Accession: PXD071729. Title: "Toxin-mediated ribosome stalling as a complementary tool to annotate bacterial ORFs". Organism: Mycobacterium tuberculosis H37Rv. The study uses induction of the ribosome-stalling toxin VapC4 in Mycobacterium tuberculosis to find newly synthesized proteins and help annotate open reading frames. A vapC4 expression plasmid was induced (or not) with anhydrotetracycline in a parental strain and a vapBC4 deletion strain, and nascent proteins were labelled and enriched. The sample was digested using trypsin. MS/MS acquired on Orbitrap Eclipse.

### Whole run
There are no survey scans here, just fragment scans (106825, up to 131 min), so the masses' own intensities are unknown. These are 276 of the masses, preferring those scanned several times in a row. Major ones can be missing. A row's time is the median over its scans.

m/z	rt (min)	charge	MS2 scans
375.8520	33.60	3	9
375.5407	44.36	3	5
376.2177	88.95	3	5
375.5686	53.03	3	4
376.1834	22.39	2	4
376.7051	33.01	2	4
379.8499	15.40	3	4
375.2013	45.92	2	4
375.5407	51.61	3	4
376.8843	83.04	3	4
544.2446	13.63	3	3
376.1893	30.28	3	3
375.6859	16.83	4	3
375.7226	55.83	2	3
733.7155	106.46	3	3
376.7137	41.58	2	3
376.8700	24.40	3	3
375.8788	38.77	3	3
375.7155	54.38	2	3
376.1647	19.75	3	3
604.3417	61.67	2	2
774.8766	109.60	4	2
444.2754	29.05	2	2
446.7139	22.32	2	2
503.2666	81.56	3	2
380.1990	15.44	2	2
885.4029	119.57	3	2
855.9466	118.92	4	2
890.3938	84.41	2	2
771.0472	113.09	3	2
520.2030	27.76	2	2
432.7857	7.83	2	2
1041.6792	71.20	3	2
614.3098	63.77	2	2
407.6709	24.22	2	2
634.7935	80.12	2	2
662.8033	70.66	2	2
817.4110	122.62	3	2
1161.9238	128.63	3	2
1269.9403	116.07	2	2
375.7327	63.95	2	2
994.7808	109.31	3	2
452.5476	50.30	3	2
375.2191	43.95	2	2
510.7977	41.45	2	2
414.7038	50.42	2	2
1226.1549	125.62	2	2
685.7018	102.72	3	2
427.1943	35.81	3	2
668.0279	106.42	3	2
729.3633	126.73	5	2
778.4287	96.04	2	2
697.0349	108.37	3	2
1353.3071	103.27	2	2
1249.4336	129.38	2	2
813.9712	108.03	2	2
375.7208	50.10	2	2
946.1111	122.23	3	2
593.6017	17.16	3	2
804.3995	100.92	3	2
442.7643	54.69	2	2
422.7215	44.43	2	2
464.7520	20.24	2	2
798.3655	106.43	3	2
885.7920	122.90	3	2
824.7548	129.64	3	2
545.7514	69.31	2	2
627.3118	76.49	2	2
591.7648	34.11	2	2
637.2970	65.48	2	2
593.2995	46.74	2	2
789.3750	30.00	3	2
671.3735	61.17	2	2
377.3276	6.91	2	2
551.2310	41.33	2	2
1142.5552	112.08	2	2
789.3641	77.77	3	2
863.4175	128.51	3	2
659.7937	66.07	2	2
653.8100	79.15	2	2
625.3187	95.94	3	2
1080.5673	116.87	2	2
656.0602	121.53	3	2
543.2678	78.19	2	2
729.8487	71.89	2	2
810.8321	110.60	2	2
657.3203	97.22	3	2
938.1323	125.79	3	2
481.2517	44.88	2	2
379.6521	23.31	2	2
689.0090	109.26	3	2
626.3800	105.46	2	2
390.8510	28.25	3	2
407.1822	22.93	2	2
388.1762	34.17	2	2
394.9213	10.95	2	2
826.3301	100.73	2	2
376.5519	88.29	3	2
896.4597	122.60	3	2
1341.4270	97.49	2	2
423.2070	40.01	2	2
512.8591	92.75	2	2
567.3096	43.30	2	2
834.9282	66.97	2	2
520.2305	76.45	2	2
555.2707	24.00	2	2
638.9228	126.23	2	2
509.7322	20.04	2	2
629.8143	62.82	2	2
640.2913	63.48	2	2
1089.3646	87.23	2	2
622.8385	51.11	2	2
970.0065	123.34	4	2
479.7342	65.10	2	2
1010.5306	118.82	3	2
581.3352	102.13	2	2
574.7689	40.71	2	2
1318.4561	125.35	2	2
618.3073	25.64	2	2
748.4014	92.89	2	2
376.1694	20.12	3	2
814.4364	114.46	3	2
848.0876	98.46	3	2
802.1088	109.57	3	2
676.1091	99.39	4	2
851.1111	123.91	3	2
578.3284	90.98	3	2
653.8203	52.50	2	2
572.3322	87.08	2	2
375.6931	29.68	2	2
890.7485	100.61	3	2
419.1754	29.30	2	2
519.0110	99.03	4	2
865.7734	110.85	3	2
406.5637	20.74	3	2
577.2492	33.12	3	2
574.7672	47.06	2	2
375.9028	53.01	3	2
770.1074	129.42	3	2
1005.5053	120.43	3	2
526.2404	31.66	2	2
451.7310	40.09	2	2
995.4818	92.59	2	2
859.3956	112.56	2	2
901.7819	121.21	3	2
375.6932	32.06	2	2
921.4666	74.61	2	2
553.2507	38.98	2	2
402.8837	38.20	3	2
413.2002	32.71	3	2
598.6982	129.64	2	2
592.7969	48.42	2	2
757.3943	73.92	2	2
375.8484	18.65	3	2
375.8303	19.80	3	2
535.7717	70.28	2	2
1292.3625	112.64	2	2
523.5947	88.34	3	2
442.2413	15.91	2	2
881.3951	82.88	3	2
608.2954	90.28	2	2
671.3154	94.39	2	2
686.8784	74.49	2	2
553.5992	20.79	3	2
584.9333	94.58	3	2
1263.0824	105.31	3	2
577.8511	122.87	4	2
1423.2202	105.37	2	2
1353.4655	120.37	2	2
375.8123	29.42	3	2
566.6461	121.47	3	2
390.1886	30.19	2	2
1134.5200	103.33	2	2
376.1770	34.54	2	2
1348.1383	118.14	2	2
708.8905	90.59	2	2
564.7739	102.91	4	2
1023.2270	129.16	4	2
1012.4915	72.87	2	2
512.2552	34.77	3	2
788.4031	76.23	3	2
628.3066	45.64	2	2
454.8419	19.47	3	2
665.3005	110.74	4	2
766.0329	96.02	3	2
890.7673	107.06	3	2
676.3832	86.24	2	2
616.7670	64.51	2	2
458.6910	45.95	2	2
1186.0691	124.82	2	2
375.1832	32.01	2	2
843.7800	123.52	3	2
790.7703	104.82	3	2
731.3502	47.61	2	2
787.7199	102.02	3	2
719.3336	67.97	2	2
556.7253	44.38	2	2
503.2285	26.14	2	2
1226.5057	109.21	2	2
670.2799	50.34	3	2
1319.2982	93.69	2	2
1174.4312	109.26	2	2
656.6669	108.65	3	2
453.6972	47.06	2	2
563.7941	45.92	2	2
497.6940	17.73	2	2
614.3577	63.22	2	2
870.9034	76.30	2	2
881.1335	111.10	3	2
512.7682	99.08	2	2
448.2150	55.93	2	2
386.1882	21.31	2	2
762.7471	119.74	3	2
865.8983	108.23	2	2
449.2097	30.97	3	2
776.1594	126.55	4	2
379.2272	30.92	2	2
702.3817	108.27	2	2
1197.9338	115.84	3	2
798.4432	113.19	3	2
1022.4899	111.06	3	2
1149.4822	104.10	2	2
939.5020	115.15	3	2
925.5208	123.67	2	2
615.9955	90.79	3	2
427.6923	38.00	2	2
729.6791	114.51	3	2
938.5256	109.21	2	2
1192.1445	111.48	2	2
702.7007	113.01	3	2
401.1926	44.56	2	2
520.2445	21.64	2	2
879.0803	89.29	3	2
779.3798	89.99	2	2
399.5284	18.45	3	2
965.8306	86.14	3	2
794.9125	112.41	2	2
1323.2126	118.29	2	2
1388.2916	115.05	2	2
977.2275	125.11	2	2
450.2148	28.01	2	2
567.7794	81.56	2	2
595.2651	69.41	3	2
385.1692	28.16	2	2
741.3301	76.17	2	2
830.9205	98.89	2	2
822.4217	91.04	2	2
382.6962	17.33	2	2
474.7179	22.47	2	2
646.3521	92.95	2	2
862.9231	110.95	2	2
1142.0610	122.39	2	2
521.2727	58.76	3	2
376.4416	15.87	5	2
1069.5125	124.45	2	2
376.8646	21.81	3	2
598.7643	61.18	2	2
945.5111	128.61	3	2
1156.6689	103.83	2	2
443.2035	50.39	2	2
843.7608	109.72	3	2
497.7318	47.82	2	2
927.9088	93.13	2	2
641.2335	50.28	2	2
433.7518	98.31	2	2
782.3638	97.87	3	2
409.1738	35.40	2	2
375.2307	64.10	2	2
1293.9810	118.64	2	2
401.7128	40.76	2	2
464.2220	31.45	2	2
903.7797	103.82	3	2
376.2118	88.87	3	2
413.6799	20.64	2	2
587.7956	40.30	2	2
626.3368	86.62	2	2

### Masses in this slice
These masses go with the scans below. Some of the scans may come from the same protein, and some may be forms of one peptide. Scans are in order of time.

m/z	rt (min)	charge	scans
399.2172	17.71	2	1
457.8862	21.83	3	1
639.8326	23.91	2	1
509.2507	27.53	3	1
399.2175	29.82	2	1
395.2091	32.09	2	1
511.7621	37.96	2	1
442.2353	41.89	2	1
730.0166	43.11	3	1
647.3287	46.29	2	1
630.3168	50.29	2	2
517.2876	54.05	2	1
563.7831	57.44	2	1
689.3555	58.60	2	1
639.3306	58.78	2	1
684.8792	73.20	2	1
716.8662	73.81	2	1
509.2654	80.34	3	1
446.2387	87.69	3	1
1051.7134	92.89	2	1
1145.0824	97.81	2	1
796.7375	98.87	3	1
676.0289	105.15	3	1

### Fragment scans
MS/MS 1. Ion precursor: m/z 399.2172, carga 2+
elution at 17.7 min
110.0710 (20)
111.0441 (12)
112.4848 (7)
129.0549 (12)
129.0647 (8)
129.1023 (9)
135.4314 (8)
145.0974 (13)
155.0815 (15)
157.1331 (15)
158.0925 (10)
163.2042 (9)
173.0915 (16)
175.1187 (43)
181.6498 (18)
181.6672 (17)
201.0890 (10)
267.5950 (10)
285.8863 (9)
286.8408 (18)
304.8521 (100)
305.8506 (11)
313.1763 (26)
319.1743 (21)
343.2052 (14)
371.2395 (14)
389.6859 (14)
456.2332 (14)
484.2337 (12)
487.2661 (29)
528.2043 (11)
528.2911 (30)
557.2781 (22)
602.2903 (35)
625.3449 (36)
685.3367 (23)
Explained peaks:
y1 +R	175.1187
y3 +PA	343.2052
y5 +GQ	528.2911
y6 +P	625.3449
y6(2+)	313.1763
b2 +TA	173.0915
y1-17	158.0925
b2-18	155.0815
a2	145.0974
What it could be: {"TAPGQPAR": "highly likely, 95%"}

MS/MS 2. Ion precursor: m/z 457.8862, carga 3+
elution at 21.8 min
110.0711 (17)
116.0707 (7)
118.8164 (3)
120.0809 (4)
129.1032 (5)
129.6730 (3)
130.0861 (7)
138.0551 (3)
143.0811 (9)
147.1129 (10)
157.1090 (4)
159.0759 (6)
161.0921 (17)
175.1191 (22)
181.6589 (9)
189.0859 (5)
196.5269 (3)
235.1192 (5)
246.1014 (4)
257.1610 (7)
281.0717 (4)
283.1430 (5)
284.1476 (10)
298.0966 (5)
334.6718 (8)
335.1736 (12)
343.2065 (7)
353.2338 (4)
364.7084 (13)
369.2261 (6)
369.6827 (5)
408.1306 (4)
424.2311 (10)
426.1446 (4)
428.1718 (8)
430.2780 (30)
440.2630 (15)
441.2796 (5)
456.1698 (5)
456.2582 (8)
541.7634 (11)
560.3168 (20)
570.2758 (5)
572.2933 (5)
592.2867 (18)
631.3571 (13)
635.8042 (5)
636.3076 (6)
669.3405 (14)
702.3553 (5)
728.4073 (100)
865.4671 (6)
Explained peaks:
y1 +R	175.1191
y6	560.3168
y7 +A	631.3571
y8 +P	728.4073
y8(2+)	364.7084
y9 +H	865.4671
y11(2+) +GC[Carbamidomethyl]	541.7634
y12(2+) +T	592.2867
y13(2+) +S	635.8042
b2 +TS	189.0859
y1-18	157.1090
y2-17	257.1610
y9-18(2+)	424.2311
a2	161.0921
int TG	159.0759
int HP	235.1192
int PAGG	283.1430
int C[Carbamidomethyl]H	298.0966
int TGC[Carbamidomethyl]H	456.1698
imm. H	110.0711
y13(2+) isotope	636.3076
What it could be: {"TSTGC[Carbamidomethyl]HPAGGATVR": "almost certain, 99%"}

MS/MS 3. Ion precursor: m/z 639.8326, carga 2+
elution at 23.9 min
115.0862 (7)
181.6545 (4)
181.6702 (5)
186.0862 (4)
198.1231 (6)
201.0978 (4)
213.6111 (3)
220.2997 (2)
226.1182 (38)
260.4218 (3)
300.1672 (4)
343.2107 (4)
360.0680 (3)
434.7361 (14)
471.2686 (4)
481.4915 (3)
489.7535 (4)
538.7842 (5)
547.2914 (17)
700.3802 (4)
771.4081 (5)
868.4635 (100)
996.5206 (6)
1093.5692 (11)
Explained peaks:
y3 +PAR	343.2107
y4 +Q	471.2686
y6 +QT	700.3802
y7 +A	771.4081
y8 +P	868.4635
y8(2+)	434.7361
y9 +Q	996.5206
y10 +P	1093.5692
y10(2+)	547.2914
b2 +AN	186.0862
y9-18(2+)	489.7535
y10-17(2+)	538.7842
int PQ-28	198.1231
int PQ	226.1182
What it could be: {"ANPQPAQTQPAR": "almost certain, 99%"}

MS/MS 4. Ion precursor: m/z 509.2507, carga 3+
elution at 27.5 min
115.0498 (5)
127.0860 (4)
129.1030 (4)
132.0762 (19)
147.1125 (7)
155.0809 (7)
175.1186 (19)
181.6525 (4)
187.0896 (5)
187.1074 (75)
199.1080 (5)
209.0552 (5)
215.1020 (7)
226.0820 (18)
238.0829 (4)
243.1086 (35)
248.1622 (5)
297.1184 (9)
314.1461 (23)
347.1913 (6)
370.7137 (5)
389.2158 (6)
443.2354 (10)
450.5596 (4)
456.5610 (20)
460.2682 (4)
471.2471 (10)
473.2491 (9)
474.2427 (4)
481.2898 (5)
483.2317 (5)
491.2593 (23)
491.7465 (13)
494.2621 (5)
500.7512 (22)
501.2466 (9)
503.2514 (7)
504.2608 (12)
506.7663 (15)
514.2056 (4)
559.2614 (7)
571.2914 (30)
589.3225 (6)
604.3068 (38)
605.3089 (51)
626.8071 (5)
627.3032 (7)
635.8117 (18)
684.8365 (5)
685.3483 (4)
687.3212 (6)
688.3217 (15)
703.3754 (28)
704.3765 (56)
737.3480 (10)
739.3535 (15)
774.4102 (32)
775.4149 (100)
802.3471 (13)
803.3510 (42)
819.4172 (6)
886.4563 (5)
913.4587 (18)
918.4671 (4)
Explained peaks:
y1 +R	175.1186
y7(2+)	370.7137
y9(2+) +SN	471.2471
y10(2+) +A	506.7663
y11(2+) +E	571.2914
y12(2+) +E	635.8117
y13(3+) +P	456.5610
b5	514.2056
y12-18(2+)	626.8071
y12-17(2+)	627.3032
precursor-18(3+)	503.2514
What it could be: {"TGPEEASNPGSARPR": "highly likely, 90%"}
Probably co-isolated: NQAVTNVDR, 2+, precursor 508.76. Ions: b2 243.1086, b3 314.1461, y3 389.2158, y5 604.3068, y6 703.3754, y7 774.4102

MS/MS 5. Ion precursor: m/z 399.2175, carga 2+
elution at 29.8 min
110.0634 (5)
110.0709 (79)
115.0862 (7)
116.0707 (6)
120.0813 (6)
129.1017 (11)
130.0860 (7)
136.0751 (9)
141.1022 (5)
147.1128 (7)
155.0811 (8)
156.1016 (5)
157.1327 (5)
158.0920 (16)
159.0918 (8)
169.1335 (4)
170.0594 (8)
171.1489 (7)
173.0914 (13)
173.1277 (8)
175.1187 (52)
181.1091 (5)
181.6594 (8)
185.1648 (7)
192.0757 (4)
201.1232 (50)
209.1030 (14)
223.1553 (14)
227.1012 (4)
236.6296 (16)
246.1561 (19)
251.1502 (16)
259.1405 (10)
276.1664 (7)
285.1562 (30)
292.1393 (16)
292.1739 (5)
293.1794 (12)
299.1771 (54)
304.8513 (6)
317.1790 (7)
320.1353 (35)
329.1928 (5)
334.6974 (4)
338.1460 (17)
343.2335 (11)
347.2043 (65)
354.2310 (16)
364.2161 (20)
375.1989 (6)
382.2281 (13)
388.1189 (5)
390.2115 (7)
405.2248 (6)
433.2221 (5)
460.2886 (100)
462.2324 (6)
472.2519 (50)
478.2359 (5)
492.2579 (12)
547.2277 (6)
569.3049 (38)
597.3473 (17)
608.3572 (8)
Explained peaks:
y1 +R	175.1187
y2 +A	246.1561
b2 +TA	173.0914
y1-17	158.0920
b2-18	155.0811
precursor-18(2+)	390.2115
What it could be: {"TAPGQPAR": "more likely than not, 80%"}

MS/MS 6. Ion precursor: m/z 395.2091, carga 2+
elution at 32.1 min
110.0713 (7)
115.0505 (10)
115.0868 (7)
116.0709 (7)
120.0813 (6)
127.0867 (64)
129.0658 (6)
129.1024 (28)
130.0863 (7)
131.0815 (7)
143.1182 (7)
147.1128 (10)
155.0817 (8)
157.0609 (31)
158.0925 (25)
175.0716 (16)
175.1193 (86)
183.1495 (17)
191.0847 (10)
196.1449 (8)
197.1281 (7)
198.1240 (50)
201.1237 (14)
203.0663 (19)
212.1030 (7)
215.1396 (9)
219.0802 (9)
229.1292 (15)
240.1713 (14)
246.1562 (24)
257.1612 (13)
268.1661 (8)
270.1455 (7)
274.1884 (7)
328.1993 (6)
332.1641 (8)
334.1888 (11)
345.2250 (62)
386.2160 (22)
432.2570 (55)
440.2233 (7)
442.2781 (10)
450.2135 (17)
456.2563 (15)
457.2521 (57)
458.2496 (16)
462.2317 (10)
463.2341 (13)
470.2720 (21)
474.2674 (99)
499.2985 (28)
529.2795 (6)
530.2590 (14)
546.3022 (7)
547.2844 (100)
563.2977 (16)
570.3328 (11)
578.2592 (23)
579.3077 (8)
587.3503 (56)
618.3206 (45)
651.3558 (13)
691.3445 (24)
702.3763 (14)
Explained peaks:
y1 +R	175.1193
y2 +V	274.1884
y3 +A	345.2250
y4 +E	474.2674
y5 +I	587.3503
y6 +D	702.3763
b2 +SD	203.0663
y1-17	158.0925
y2-17	257.1612
y3-17	328.1993
y4-18	456.2563
a2	175.0716
What it could be: {"SDIEAVR": "almost certain, 99%"}

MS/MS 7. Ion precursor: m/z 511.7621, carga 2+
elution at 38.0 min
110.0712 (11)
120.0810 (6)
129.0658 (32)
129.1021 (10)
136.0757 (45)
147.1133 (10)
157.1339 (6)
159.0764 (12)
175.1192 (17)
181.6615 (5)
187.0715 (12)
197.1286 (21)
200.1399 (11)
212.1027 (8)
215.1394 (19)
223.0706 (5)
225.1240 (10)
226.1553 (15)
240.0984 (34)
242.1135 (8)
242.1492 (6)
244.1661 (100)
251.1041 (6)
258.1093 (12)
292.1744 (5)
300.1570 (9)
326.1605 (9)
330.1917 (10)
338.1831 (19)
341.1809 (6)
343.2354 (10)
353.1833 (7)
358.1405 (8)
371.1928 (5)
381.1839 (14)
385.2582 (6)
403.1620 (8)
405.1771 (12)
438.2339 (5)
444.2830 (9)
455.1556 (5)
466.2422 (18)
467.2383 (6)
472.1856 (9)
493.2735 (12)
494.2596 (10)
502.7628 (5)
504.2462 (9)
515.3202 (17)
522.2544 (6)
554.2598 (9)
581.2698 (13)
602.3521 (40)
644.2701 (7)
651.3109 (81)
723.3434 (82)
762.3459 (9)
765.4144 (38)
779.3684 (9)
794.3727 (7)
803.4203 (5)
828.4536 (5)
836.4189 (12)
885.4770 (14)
Explained peaks:
y1 +K	147.1133
y2 +P	244.1661
y3 +V	343.2354
y4 +T	444.2830
y5 +A	515.3202
y6 +S	602.3521
y7 +Y	765.4144
b2 +EQ	258.1093
y1-18	129.1021
y2-18	226.1553
y8-18(2+)	438.2339
b2-18	240.0984
b3-18	403.1620
precursor-18(2+)	502.7628
imm. Y	136.0757
What it could be: {"EQYSATVPK": "almost certain, 99%"}

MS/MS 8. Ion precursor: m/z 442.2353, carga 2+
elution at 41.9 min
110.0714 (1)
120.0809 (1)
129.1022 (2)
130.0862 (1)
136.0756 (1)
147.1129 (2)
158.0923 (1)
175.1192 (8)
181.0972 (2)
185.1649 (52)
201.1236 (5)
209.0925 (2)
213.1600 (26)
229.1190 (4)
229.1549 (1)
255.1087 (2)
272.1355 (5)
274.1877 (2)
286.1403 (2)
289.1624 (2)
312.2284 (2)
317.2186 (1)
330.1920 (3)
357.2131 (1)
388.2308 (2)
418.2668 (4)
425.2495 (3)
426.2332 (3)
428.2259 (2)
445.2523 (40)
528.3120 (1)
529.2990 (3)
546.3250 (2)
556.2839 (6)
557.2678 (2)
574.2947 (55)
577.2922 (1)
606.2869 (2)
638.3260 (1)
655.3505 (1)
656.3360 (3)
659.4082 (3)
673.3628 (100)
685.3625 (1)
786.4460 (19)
Explained peaks:
y1 +K	147.1129
y6	556.2839
b2 +VI	213.1600
y1-18	129.1022
y1-17	130.0862
a2	185.1649
int IDG	286.1403
imm. H	110.0714
What it could be: {"VIDGSGAHK": "highly likely, 90%"}

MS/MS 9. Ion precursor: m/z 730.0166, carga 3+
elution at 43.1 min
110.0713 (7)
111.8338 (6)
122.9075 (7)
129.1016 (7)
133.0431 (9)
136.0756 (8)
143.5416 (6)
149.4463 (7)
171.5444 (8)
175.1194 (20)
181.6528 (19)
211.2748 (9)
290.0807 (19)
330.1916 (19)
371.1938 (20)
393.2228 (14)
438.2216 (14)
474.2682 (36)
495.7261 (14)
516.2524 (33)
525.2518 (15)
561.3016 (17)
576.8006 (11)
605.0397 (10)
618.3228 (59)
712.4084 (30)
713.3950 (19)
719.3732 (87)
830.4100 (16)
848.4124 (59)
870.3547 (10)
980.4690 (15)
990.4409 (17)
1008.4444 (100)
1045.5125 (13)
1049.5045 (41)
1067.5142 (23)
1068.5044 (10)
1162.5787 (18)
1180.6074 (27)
Explained peaks:
y1 +R	175.1194
y4 +PTT	474.2682
y5 +S	561.3016
y6 +G	618.3228
y7 +T	719.3732
y8 +E	848.4124
y9 +C[Carbamidomethyl]	1008.4444
b4	393.2228
b12	1067.5142
b13 +L	1180.6074
y8-18	830.4100
y9-18	990.4409
b10-18(2+)	438.2216
b12-18	1049.5045
b12-18(2+)	525.2518
b13-18	1162.5787
int C[Carbamidomethyl]E	290.0807
imm. H	110.0713
imm. C(cam)	133.0431
What it could be: {"LAAHPASGSTSSLC[Carbamidomethyl]ETGSPTTR": "highly likely, 90%"}

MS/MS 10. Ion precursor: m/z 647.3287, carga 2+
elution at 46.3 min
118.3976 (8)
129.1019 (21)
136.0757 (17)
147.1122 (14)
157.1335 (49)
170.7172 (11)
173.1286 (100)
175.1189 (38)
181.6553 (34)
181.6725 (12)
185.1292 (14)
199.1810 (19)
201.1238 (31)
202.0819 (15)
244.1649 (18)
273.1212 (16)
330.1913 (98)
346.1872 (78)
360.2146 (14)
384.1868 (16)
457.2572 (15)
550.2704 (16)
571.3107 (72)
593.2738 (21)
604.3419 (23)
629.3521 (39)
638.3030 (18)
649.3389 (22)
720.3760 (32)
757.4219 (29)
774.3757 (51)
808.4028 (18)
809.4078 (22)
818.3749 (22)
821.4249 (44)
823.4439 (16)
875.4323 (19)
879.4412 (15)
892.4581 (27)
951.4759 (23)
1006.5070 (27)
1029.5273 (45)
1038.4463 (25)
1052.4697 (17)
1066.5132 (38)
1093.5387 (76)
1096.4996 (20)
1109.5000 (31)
Explained peaks:
y1 +R	175.1189
y4 +M[Oxidation]ID	550.2704
y5 +V	649.3389
y6 +A	720.3760
y7 +T	821.4249
y8 +A	892.4581
y9 +N	1006.5070
y10 +S	1093.5387
b2 +TV	201.1238
y2-17	273.1212
y7-64	757.4219
y8-17	875.4323
b4-18	384.1868
a2	173.1286
What it could be: {"TVSNATAVM[Oxidation]IDR": "almost certain, 99%"}

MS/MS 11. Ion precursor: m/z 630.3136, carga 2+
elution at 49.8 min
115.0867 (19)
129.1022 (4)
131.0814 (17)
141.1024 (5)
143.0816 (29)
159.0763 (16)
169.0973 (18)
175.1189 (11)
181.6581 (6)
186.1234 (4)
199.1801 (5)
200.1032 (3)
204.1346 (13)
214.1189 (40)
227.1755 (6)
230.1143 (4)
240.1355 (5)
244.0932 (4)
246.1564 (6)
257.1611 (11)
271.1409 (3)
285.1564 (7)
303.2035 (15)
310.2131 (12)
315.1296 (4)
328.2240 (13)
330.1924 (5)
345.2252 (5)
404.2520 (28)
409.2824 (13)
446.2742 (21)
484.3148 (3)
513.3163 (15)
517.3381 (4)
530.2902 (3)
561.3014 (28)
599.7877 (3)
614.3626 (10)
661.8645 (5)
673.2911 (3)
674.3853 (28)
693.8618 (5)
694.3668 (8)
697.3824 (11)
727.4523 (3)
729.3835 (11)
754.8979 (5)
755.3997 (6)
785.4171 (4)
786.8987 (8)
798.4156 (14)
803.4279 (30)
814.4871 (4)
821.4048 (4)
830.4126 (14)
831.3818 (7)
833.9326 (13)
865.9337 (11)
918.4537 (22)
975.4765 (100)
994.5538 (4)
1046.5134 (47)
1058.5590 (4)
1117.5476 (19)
Explained peaks:
y1 +R	175.1189
y2 +A	246.1564
y3 +V	345.2252
y4 +T	446.2742
y5 +D	561.3014
y6 +L	674.3853
y7 +E	803.4279
y8 +D	918.4537
y9 +G	975.4765
y10 +A	1046.5134
y11 +A	1117.5476
b2 +AA	143.0816
b3 +A	214.1189
b4 +A	285.1564
y7-18	785.4171
a2	115.0867
a3	186.1234
a4	257.1611
int AAG	200.1032
int AGD	244.0932
int AAAG	271.1409
int AAGD	315.1296
What it could be: {"AAAAGDELDTVAR": "almost certain, 99%"}

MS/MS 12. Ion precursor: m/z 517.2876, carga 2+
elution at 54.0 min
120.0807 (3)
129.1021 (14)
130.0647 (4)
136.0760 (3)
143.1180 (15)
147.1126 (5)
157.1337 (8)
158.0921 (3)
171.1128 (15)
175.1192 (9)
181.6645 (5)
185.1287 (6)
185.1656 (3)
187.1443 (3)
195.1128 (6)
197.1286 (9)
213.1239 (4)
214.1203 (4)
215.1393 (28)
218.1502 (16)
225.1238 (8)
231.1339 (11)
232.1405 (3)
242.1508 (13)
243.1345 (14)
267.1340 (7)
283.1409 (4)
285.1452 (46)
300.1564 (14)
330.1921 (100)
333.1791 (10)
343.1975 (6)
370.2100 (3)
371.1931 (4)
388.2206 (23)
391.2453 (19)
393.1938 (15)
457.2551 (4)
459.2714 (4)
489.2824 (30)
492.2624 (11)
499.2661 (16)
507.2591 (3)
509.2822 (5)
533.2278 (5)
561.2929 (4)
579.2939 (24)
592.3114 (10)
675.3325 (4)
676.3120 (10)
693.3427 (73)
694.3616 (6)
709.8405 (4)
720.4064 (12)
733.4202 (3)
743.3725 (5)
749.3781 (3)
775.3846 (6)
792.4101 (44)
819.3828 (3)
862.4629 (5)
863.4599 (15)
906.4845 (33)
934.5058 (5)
Explained peaks:
y1 +K	147.1126
y4 +PSG	388.2206
y6 +GF	592.3114
y9 +AVT	863.4599
y10 +A	934.5058
b2 +VA	171.1128
b3 +A	242.1508
y1-18	129.1021
y4-18	370.2100
y4-17	371.1931
a2	143.1180
int AAVT	343.1975
imm. F	120.0807
What it could be: {"VAAVTGFPSGK": "almost certain, 99%"}
Probably co-isolated: ELVNSVSMR, 2+, precursor 517.77. Ions: y1 175.1192, b2 243.1345, y3 393.1938, y4 492.2624, y5 579.2939, y7 792.4101

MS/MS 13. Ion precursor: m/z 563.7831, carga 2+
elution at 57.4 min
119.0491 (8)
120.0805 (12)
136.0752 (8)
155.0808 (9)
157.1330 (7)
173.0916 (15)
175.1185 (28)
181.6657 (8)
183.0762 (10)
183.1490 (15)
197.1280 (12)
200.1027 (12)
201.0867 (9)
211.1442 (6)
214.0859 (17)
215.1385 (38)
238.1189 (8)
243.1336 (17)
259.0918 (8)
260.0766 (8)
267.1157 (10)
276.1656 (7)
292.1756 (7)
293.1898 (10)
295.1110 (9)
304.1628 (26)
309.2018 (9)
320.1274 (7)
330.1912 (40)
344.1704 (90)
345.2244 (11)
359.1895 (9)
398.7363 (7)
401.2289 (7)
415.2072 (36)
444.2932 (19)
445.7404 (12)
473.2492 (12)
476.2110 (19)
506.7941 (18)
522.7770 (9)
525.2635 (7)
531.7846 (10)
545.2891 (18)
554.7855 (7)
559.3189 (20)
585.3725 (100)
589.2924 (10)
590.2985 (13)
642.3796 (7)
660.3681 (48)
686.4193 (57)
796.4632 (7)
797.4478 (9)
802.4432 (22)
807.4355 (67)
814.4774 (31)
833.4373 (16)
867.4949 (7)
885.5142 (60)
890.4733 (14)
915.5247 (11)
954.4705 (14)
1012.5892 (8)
Explained peaks:
y1 +R	175.1185
y3 +AV	345.2244
y4 +V	444.2932
y5 +D	559.3189
y6 +T	660.3681
y7 +F	807.4355
y8 +M[Oxidation]	954.4705
b2 +AT	173.0916
b3 +M[Oxidation]	320.1274
y8-64	890.4733
b2-18	155.0808
precursor-64(2+)	531.7846
imm. F	120.0805
What it could be: {"ATM[Oxidation]FTDVAVR": "almost certain, 99%"}
Probably co-isolated: ELAQTPLVTR, 2+, precursor 564.33. Ions: b2 243.1336, y2 276.1656, y5 585.3725, y6 686.4193, y7 814.4774, y8 885.5142

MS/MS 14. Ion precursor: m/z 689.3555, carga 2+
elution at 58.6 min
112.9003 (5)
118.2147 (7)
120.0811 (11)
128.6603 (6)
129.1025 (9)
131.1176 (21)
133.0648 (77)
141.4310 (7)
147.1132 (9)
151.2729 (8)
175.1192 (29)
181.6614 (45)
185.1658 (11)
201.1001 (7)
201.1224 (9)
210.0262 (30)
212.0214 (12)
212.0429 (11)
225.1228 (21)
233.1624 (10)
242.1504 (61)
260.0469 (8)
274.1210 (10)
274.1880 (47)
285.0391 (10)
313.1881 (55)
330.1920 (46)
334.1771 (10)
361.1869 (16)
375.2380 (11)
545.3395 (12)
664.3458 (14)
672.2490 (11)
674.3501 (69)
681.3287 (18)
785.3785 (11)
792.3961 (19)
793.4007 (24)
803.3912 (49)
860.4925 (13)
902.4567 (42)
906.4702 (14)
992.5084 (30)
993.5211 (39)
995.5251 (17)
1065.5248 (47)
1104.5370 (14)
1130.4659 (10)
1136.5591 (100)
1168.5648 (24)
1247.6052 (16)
Explained peaks:
y1 +R	175.1192
y2 +V	274.1880
y6	674.3501
y7 +E	803.3912
y8 +V	902.4567
y9 +Y	1065.5248
y10 +A	1136.5591
b2 +LQ	242.1504
b3 +A	313.1881
y7-18	785.3785
b2-17	225.1228
int AYV	334.1771
What it could be: {"LQAYVEPSTDVR": "almost certain, 99%"}

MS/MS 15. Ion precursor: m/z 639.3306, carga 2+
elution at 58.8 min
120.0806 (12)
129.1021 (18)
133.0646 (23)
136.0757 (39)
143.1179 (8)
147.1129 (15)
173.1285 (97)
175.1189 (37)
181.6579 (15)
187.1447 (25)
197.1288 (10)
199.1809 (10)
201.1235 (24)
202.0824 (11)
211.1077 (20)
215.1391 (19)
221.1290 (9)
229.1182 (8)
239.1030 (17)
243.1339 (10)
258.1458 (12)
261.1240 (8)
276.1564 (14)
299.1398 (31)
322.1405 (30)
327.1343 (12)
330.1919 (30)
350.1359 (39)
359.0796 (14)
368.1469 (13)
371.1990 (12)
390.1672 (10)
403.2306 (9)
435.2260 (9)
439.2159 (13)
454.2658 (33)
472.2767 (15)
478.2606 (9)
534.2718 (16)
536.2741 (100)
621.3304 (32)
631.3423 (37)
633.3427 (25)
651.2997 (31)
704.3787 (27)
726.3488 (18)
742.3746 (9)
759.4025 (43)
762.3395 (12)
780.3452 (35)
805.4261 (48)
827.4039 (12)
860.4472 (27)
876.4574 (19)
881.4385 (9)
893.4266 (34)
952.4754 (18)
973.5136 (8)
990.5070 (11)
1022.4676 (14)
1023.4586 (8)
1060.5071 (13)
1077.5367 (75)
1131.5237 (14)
Relative to scan 10, the neutral mass is about 16.00 Da lighter. The peaks in common include scan 10's b2 and y1. Moved by the same mass: scan 10's y4 to 534.2718, y5 to 633.3427, y6 to 704.3787, y7 to 805.4261, y8 to 876.4574.
Explained peaks:
y1 +R	175.1189
y3 +ID	403.2306
y4 +M	534.2718
y5 +V	633.3427
y6 +A	704.3787
y7 +T	805.4261
y8 +A	876.4574
y9 +N	990.5070
y10 +S	1077.5367
b2 +TV	201.1235
y10-17	1060.5071
a2	173.1285
What it could be: {"TVSNATAVMIDR": "almost certain, 99%"}

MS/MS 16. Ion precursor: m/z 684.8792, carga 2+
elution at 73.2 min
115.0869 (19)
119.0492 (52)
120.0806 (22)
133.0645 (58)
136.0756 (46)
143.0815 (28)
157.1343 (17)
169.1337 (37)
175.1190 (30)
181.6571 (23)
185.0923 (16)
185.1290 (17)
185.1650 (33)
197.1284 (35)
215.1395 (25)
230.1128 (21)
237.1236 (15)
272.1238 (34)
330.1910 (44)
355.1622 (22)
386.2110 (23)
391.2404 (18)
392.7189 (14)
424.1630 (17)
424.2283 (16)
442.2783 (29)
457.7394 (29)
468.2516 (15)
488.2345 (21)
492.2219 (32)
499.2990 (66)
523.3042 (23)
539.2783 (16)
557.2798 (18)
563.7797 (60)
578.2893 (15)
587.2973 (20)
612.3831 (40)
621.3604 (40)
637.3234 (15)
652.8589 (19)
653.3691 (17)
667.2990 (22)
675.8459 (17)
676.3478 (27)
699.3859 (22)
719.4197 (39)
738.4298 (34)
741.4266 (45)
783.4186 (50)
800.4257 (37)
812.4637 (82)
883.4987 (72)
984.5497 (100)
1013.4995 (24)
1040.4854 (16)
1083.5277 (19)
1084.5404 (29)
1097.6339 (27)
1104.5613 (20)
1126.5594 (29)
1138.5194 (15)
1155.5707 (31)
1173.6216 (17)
Explained peaks:
y1 +R	175.1190
y4 +PAV	442.2783
y5 +G	499.2990
y6 +L	612.3831
y7 +E	741.4266
y8 +A	812.4637
y9 +A	883.4987
y10 +T	984.5497
y11 +L	1097.6339
b2 +AA	143.0815
b3 +E	272.1238
b6-18	539.2783
a2	115.0869
What it could be: {"AAELTAAELGPAVR": "almost certain, 99%"}
Probably co-isolated: PEQHPPITETTTGAASNGC[Carbamidomethyl]PVVGHM[Oxidation]K, 4+, precursor 683.83. Ions: b3 355.1622, b4 492.2219, y5 587.2973, y7 783.4186

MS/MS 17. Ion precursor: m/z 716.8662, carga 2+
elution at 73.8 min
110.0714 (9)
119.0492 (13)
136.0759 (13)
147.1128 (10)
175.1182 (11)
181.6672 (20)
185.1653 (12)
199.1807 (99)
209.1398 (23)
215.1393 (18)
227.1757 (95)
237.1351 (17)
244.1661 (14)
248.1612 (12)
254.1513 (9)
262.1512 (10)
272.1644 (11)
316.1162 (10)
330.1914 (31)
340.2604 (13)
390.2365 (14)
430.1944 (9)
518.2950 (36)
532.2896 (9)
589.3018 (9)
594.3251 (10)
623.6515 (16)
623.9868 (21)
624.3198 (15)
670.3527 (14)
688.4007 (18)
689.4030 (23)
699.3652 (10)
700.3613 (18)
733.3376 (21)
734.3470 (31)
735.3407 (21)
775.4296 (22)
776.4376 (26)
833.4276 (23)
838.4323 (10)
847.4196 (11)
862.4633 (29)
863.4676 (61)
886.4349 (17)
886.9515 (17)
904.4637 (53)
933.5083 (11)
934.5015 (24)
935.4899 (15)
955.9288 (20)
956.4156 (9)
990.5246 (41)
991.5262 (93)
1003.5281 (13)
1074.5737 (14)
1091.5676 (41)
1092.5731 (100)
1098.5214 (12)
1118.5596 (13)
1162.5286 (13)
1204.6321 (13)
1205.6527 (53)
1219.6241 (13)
Explained peaks:
y1 +R	175.1182
y6	589.3018
y8 +ML	833.4276
y9 +A	904.4637
y10 +V	1003.5281
y11 +A	1074.5737
b5	430.1944
What it could be: {"TAADAVAMLNAGATR": "highly likely, 90%"}

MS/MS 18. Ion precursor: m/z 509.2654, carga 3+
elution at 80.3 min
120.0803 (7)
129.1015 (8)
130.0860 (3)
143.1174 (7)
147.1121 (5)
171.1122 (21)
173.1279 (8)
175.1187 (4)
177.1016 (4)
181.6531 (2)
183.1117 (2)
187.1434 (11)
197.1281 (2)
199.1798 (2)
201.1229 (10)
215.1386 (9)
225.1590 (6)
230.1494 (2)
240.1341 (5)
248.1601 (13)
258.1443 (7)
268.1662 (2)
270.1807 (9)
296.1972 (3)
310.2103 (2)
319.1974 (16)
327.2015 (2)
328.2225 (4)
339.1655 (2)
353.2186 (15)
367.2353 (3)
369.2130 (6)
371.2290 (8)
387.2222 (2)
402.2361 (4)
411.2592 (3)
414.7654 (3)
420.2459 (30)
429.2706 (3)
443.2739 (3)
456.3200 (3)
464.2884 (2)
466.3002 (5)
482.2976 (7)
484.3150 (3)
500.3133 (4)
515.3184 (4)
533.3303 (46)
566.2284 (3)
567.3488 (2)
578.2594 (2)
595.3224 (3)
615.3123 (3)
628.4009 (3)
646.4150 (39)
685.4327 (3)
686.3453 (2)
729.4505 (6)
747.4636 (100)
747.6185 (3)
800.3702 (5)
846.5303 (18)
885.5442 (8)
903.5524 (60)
Explained peaks:
y1 +K	147.1121
y2 +T	248.1601
y3 +A	319.1974
b3 +GVT	258.1443
b4 +L	371.2290
b5 +I	484.3150
y1-17	130.0860
b3-18	240.1341
b4-18	353.2186
b5-18	466.3002
a2	129.1015
a3	230.1494
a5	456.3200
imm. F	120.0803
What it could be: {"GVTLISM[Oxidation]PQFDATK via the M+2 peak": "highly likely, 85%"}

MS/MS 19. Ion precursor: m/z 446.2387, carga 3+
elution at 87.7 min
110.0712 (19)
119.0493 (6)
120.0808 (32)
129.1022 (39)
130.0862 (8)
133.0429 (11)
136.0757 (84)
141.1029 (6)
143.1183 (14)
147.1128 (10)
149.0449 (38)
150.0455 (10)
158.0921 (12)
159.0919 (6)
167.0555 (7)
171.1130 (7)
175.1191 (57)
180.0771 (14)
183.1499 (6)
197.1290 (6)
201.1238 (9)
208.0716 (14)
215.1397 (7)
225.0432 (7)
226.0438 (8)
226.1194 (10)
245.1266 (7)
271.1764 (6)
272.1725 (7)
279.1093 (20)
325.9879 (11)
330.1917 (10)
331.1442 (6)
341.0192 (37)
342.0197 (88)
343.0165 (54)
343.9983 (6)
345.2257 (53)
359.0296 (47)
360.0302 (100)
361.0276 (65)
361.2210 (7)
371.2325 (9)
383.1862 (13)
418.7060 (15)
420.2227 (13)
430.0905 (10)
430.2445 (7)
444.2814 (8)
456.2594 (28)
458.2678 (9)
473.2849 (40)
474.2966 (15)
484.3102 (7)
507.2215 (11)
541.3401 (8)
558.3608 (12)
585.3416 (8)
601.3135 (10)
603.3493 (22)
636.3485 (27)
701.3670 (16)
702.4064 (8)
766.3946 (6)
Explained peaks:
y1 +R	175.1191
y3 +GL	345.2257
y4 +Q	473.2849
y5 +Y	636.3485
b3 +KIE	371.2325
b4 +I	484.3102
b5 +G	541.3401
b6 +C[Carbamidomethyl]	701.3670
y1-17	158.0921
y2-17	271.1764
y4-17	456.2594
int IGC[Carbamidomethyl]	331.1442
imm. C(cam)	133.0429
imm. Y	136.0757
What it could be: {"KIEIGC[Carbamidomethyl]YQGLR": "almost certain, 99%"}

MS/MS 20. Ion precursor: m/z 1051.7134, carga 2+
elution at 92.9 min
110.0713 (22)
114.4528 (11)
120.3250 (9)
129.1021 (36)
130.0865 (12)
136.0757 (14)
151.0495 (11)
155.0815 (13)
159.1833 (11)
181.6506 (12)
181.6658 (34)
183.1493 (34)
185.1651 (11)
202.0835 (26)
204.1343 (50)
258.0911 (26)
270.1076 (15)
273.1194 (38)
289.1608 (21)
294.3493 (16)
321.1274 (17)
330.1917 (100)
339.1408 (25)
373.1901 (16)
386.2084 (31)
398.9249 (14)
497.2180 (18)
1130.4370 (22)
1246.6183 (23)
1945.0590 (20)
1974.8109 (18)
Explained peaks: none
What it could be: no peptide assigned

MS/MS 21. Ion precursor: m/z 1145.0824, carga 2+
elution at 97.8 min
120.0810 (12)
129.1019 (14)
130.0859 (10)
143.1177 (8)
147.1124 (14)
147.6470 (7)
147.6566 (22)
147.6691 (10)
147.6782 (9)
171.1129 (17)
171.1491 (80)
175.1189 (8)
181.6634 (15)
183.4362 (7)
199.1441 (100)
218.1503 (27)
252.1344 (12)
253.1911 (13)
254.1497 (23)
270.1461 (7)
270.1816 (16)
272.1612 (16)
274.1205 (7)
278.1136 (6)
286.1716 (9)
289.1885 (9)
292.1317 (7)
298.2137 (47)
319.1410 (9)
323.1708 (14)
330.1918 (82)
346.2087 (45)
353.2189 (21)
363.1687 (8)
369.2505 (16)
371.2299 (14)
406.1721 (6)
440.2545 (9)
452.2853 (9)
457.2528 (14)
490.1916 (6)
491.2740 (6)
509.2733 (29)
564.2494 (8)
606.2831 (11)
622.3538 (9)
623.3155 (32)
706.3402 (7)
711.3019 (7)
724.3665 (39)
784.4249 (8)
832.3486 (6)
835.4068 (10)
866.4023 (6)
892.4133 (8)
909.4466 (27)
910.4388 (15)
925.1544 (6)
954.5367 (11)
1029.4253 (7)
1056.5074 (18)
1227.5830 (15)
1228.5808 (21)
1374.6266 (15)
Explained peaks:
y1 +K	147.1124
y2 +A	218.1503
y3 +A	289.1885
y4 +G	346.2087
y5 +Y	509.2733
y6 +N	623.3155
y7 +T	724.3665
y9 +GQ	909.4466
y10 +F	1056.5074
y12 +GN	1227.5830
y13 +F	1374.6266
y18(2+)	910.4388
b2 +VV	199.1441
b3 +V	298.2137
b4 +A	369.2505
y1-18	129.1019
y1-17	130.0859
y3-17	272.1612
y6-17	606.2831
y8-17	835.4068
y9-17	892.4133
b5-18	452.2853
b9-18	784.4249
a2	171.1491
int VA-28	143.1177
int VA	171.1129
int VVA	270.1816
int NY	278.1136
int YGA	292.1317
int FGN	319.1410
int YGAA	363.1687
int VVAT	371.2299
int NYGA	406.1721
imm. F	120.0810
y12 isotope	1228.5808
What it could be: {"VVVATSTSGLFGNFGQTNYGAAK": "almost certain, 99%"}

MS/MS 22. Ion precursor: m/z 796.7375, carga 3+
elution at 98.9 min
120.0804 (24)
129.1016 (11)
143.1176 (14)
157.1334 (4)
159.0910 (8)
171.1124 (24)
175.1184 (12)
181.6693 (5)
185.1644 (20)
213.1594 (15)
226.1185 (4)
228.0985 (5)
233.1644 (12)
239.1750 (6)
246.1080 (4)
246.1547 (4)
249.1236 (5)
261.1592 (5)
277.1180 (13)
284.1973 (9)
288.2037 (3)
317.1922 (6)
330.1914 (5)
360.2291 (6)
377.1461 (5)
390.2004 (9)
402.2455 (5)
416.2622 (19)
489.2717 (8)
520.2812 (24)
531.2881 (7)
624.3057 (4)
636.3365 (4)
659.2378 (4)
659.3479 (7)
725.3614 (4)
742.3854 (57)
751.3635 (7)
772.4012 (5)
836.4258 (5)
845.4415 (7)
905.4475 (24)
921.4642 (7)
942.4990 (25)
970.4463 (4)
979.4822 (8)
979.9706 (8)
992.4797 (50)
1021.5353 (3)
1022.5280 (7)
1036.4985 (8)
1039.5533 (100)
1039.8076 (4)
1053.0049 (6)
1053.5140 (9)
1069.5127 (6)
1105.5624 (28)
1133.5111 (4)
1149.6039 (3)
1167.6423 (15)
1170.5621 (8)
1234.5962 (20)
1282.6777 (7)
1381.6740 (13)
Explained peaks:
y1 +R	175.1184
y2 +A	246.1547
y3 +A	317.1922
y4 +V	416.2622
y5 +D	531.2881
y6 +Q	659.3479
y8 +SV	845.4415
y9 +P	942.4990
y10 +P	1039.5533
y10(2+)	520.2812
y11 +K	1167.6423
y12 +D	1282.6777
y14(2+) +NF	772.4012
y16(2+) +GA	836.4258
y19(2+) +GND	979.4822
y20(2+) +F	1053.0049
b2 +VA	171.1124
b3 +L	284.1973
b20(2+)	1036.4985
y10-18	1021.5353
y10-17	1022.5280
a2	143.1176
int LF-28	233.1644
int LF	261.1592
int NFD	377.1461
imm. F	120.0804
y20(2+) isotope	1053.5140
What it could be: {"VALFGNDGANFDKPPSVQDVAAR": "almost certain, 99%"}
Probably co-isolated: VLFELSYPNEGVAR, 2+, precursor 797.42. Ions: b2 213.1594, b3 360.2291, y4 402.2455, b4 489.2717, y7 742.3854, y8 905.4475, y9 992.4797, y10 1105.5624, y12 1381.6740

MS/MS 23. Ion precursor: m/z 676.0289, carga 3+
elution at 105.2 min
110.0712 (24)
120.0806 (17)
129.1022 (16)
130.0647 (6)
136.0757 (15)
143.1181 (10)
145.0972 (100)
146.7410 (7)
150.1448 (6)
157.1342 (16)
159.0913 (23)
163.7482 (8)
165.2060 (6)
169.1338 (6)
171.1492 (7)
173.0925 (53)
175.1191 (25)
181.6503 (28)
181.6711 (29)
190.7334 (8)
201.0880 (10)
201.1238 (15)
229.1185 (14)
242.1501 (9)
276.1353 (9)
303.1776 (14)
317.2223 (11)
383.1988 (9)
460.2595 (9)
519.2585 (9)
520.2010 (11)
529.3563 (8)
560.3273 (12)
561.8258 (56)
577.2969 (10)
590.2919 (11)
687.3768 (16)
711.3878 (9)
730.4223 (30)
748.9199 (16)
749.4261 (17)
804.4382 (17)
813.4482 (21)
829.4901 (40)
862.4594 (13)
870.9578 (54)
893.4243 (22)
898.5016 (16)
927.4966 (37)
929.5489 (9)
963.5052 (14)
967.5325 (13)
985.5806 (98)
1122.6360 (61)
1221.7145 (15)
Explained peaks:
y1 +R	175.1191
y7	730.4223
y8 +V	829.4901
y10 +GV	985.5806
y11 +H	1122.6360
y11(2+)	561.8258
y12 +V	1221.7145
y15(2+) +FGA	748.9199
y16(2+) +E	813.4482
y17(2+) +D	870.9578
y18(2+) +L	927.4966
b2 +TA	173.0925
y16-18(2+)	804.4382
b4-18	383.1988
b12-18(2+)	590.2919
a2	145.0972
int LD-28	201.1238
int LD	229.1185
int AGI	242.1501
int FGA	276.1353
imm. H	110.0712
imm. F	120.0806
y15(2+) isotope	749.4261
What it could be: {"TALDEFGAVHGVVSNAGILR": "almost certain, 99%"}

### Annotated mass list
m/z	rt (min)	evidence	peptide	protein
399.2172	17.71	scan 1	TAPGQPAR	ftsW
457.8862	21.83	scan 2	TSTGC[Carbamidomethyl]HPAGGATVR	deoC
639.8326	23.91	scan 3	ANPQPAQTQPAR	ftsW
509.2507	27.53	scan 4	TGPEEASNPGSARPR	ftsW
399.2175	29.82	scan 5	TAPGQPAR (uncertain)	ftsW, if the peptide is right
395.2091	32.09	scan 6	SDIEAVR	deoC
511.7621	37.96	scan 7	EQYSATVPK	fadD13
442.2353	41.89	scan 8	VIDGSGAHK	mbtM
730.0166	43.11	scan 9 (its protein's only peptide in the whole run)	LAAHPASGSTSSLC[Carbamidomethyl]ETGSPTTR	Uncharacterized protein (A0A0T9ESX9) (rests on one peptide)
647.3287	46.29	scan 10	TVSNATAVM[Oxidation]IDR	Rv2417c
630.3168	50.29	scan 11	AAAAGDELDTVAR	Rv2417c
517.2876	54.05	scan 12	VAAVTGFPSGK	deoC
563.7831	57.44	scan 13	ATM[Oxidation]FTDVAVR	fadD13
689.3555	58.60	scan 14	LQAYVEPSTDVR	fadD13
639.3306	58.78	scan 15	TVSNATAVMIDR	Rv2417c
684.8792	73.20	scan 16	AAELTAAELGPAVR	Rv2417c
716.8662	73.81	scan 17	TAADAVAMLNAGATR	deoC
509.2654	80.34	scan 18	GVTLISM[Oxidation]PQFDATK via the M+2 peak	fadD13
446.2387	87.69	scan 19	KIEIGC[Carbamidomethyl]YQGLR	rpsM
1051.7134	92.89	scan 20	unlabelled	-
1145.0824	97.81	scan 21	VVVATSTSGLFGNFGQTNYGAAK	Rv0148
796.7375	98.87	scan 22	VALFGNDGANFDKPPSVQDVAAR	Rv0148
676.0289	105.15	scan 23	TALDEFGAVHGVVSNAGILR	Rv0148

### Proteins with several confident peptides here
- Scans 1, 3 and 4: 3 peptides of Probable peptidoglycan glycosyltransferase FtsW (ftsW, P9WN97). These scans cover residues 29-43, 453-464 and 469-476 of its 524 residues. Scan 5 may belong here too.
- Scans 2, 6, 12 and 17: 4 peptides of Deoxyribose-phosphate aldolase (deoC, P9WP03). These scans cover residues 61-71, 111-117, 160-173 and 196-210 of its 224 residues.
- Scans 7, 13, 14 and 18: 4 peptides of Long-chain-fatty-acid--CoA ligase FadD13 (fadD13, P9WQ37). These scans cover residues 18-29, 222-235, 328-337 and 495-503 of its 503 residues.
- Scans 10, 11, 15 and 16: 3 peptides of DegV domain-containing protein Rv2417c (Rv2417c, P9WP05). These scans cover residues 94-107, 128-140 and 199-210 of its 280 residues.
- Scans 21, 22 and 23: 3 peptides of Putative short-chain type dehydrogenase/reductase Rv0148 (Rv0148, P96825). These scans cover residues 85-104, 146-168 and 247-269 of its 286 residues.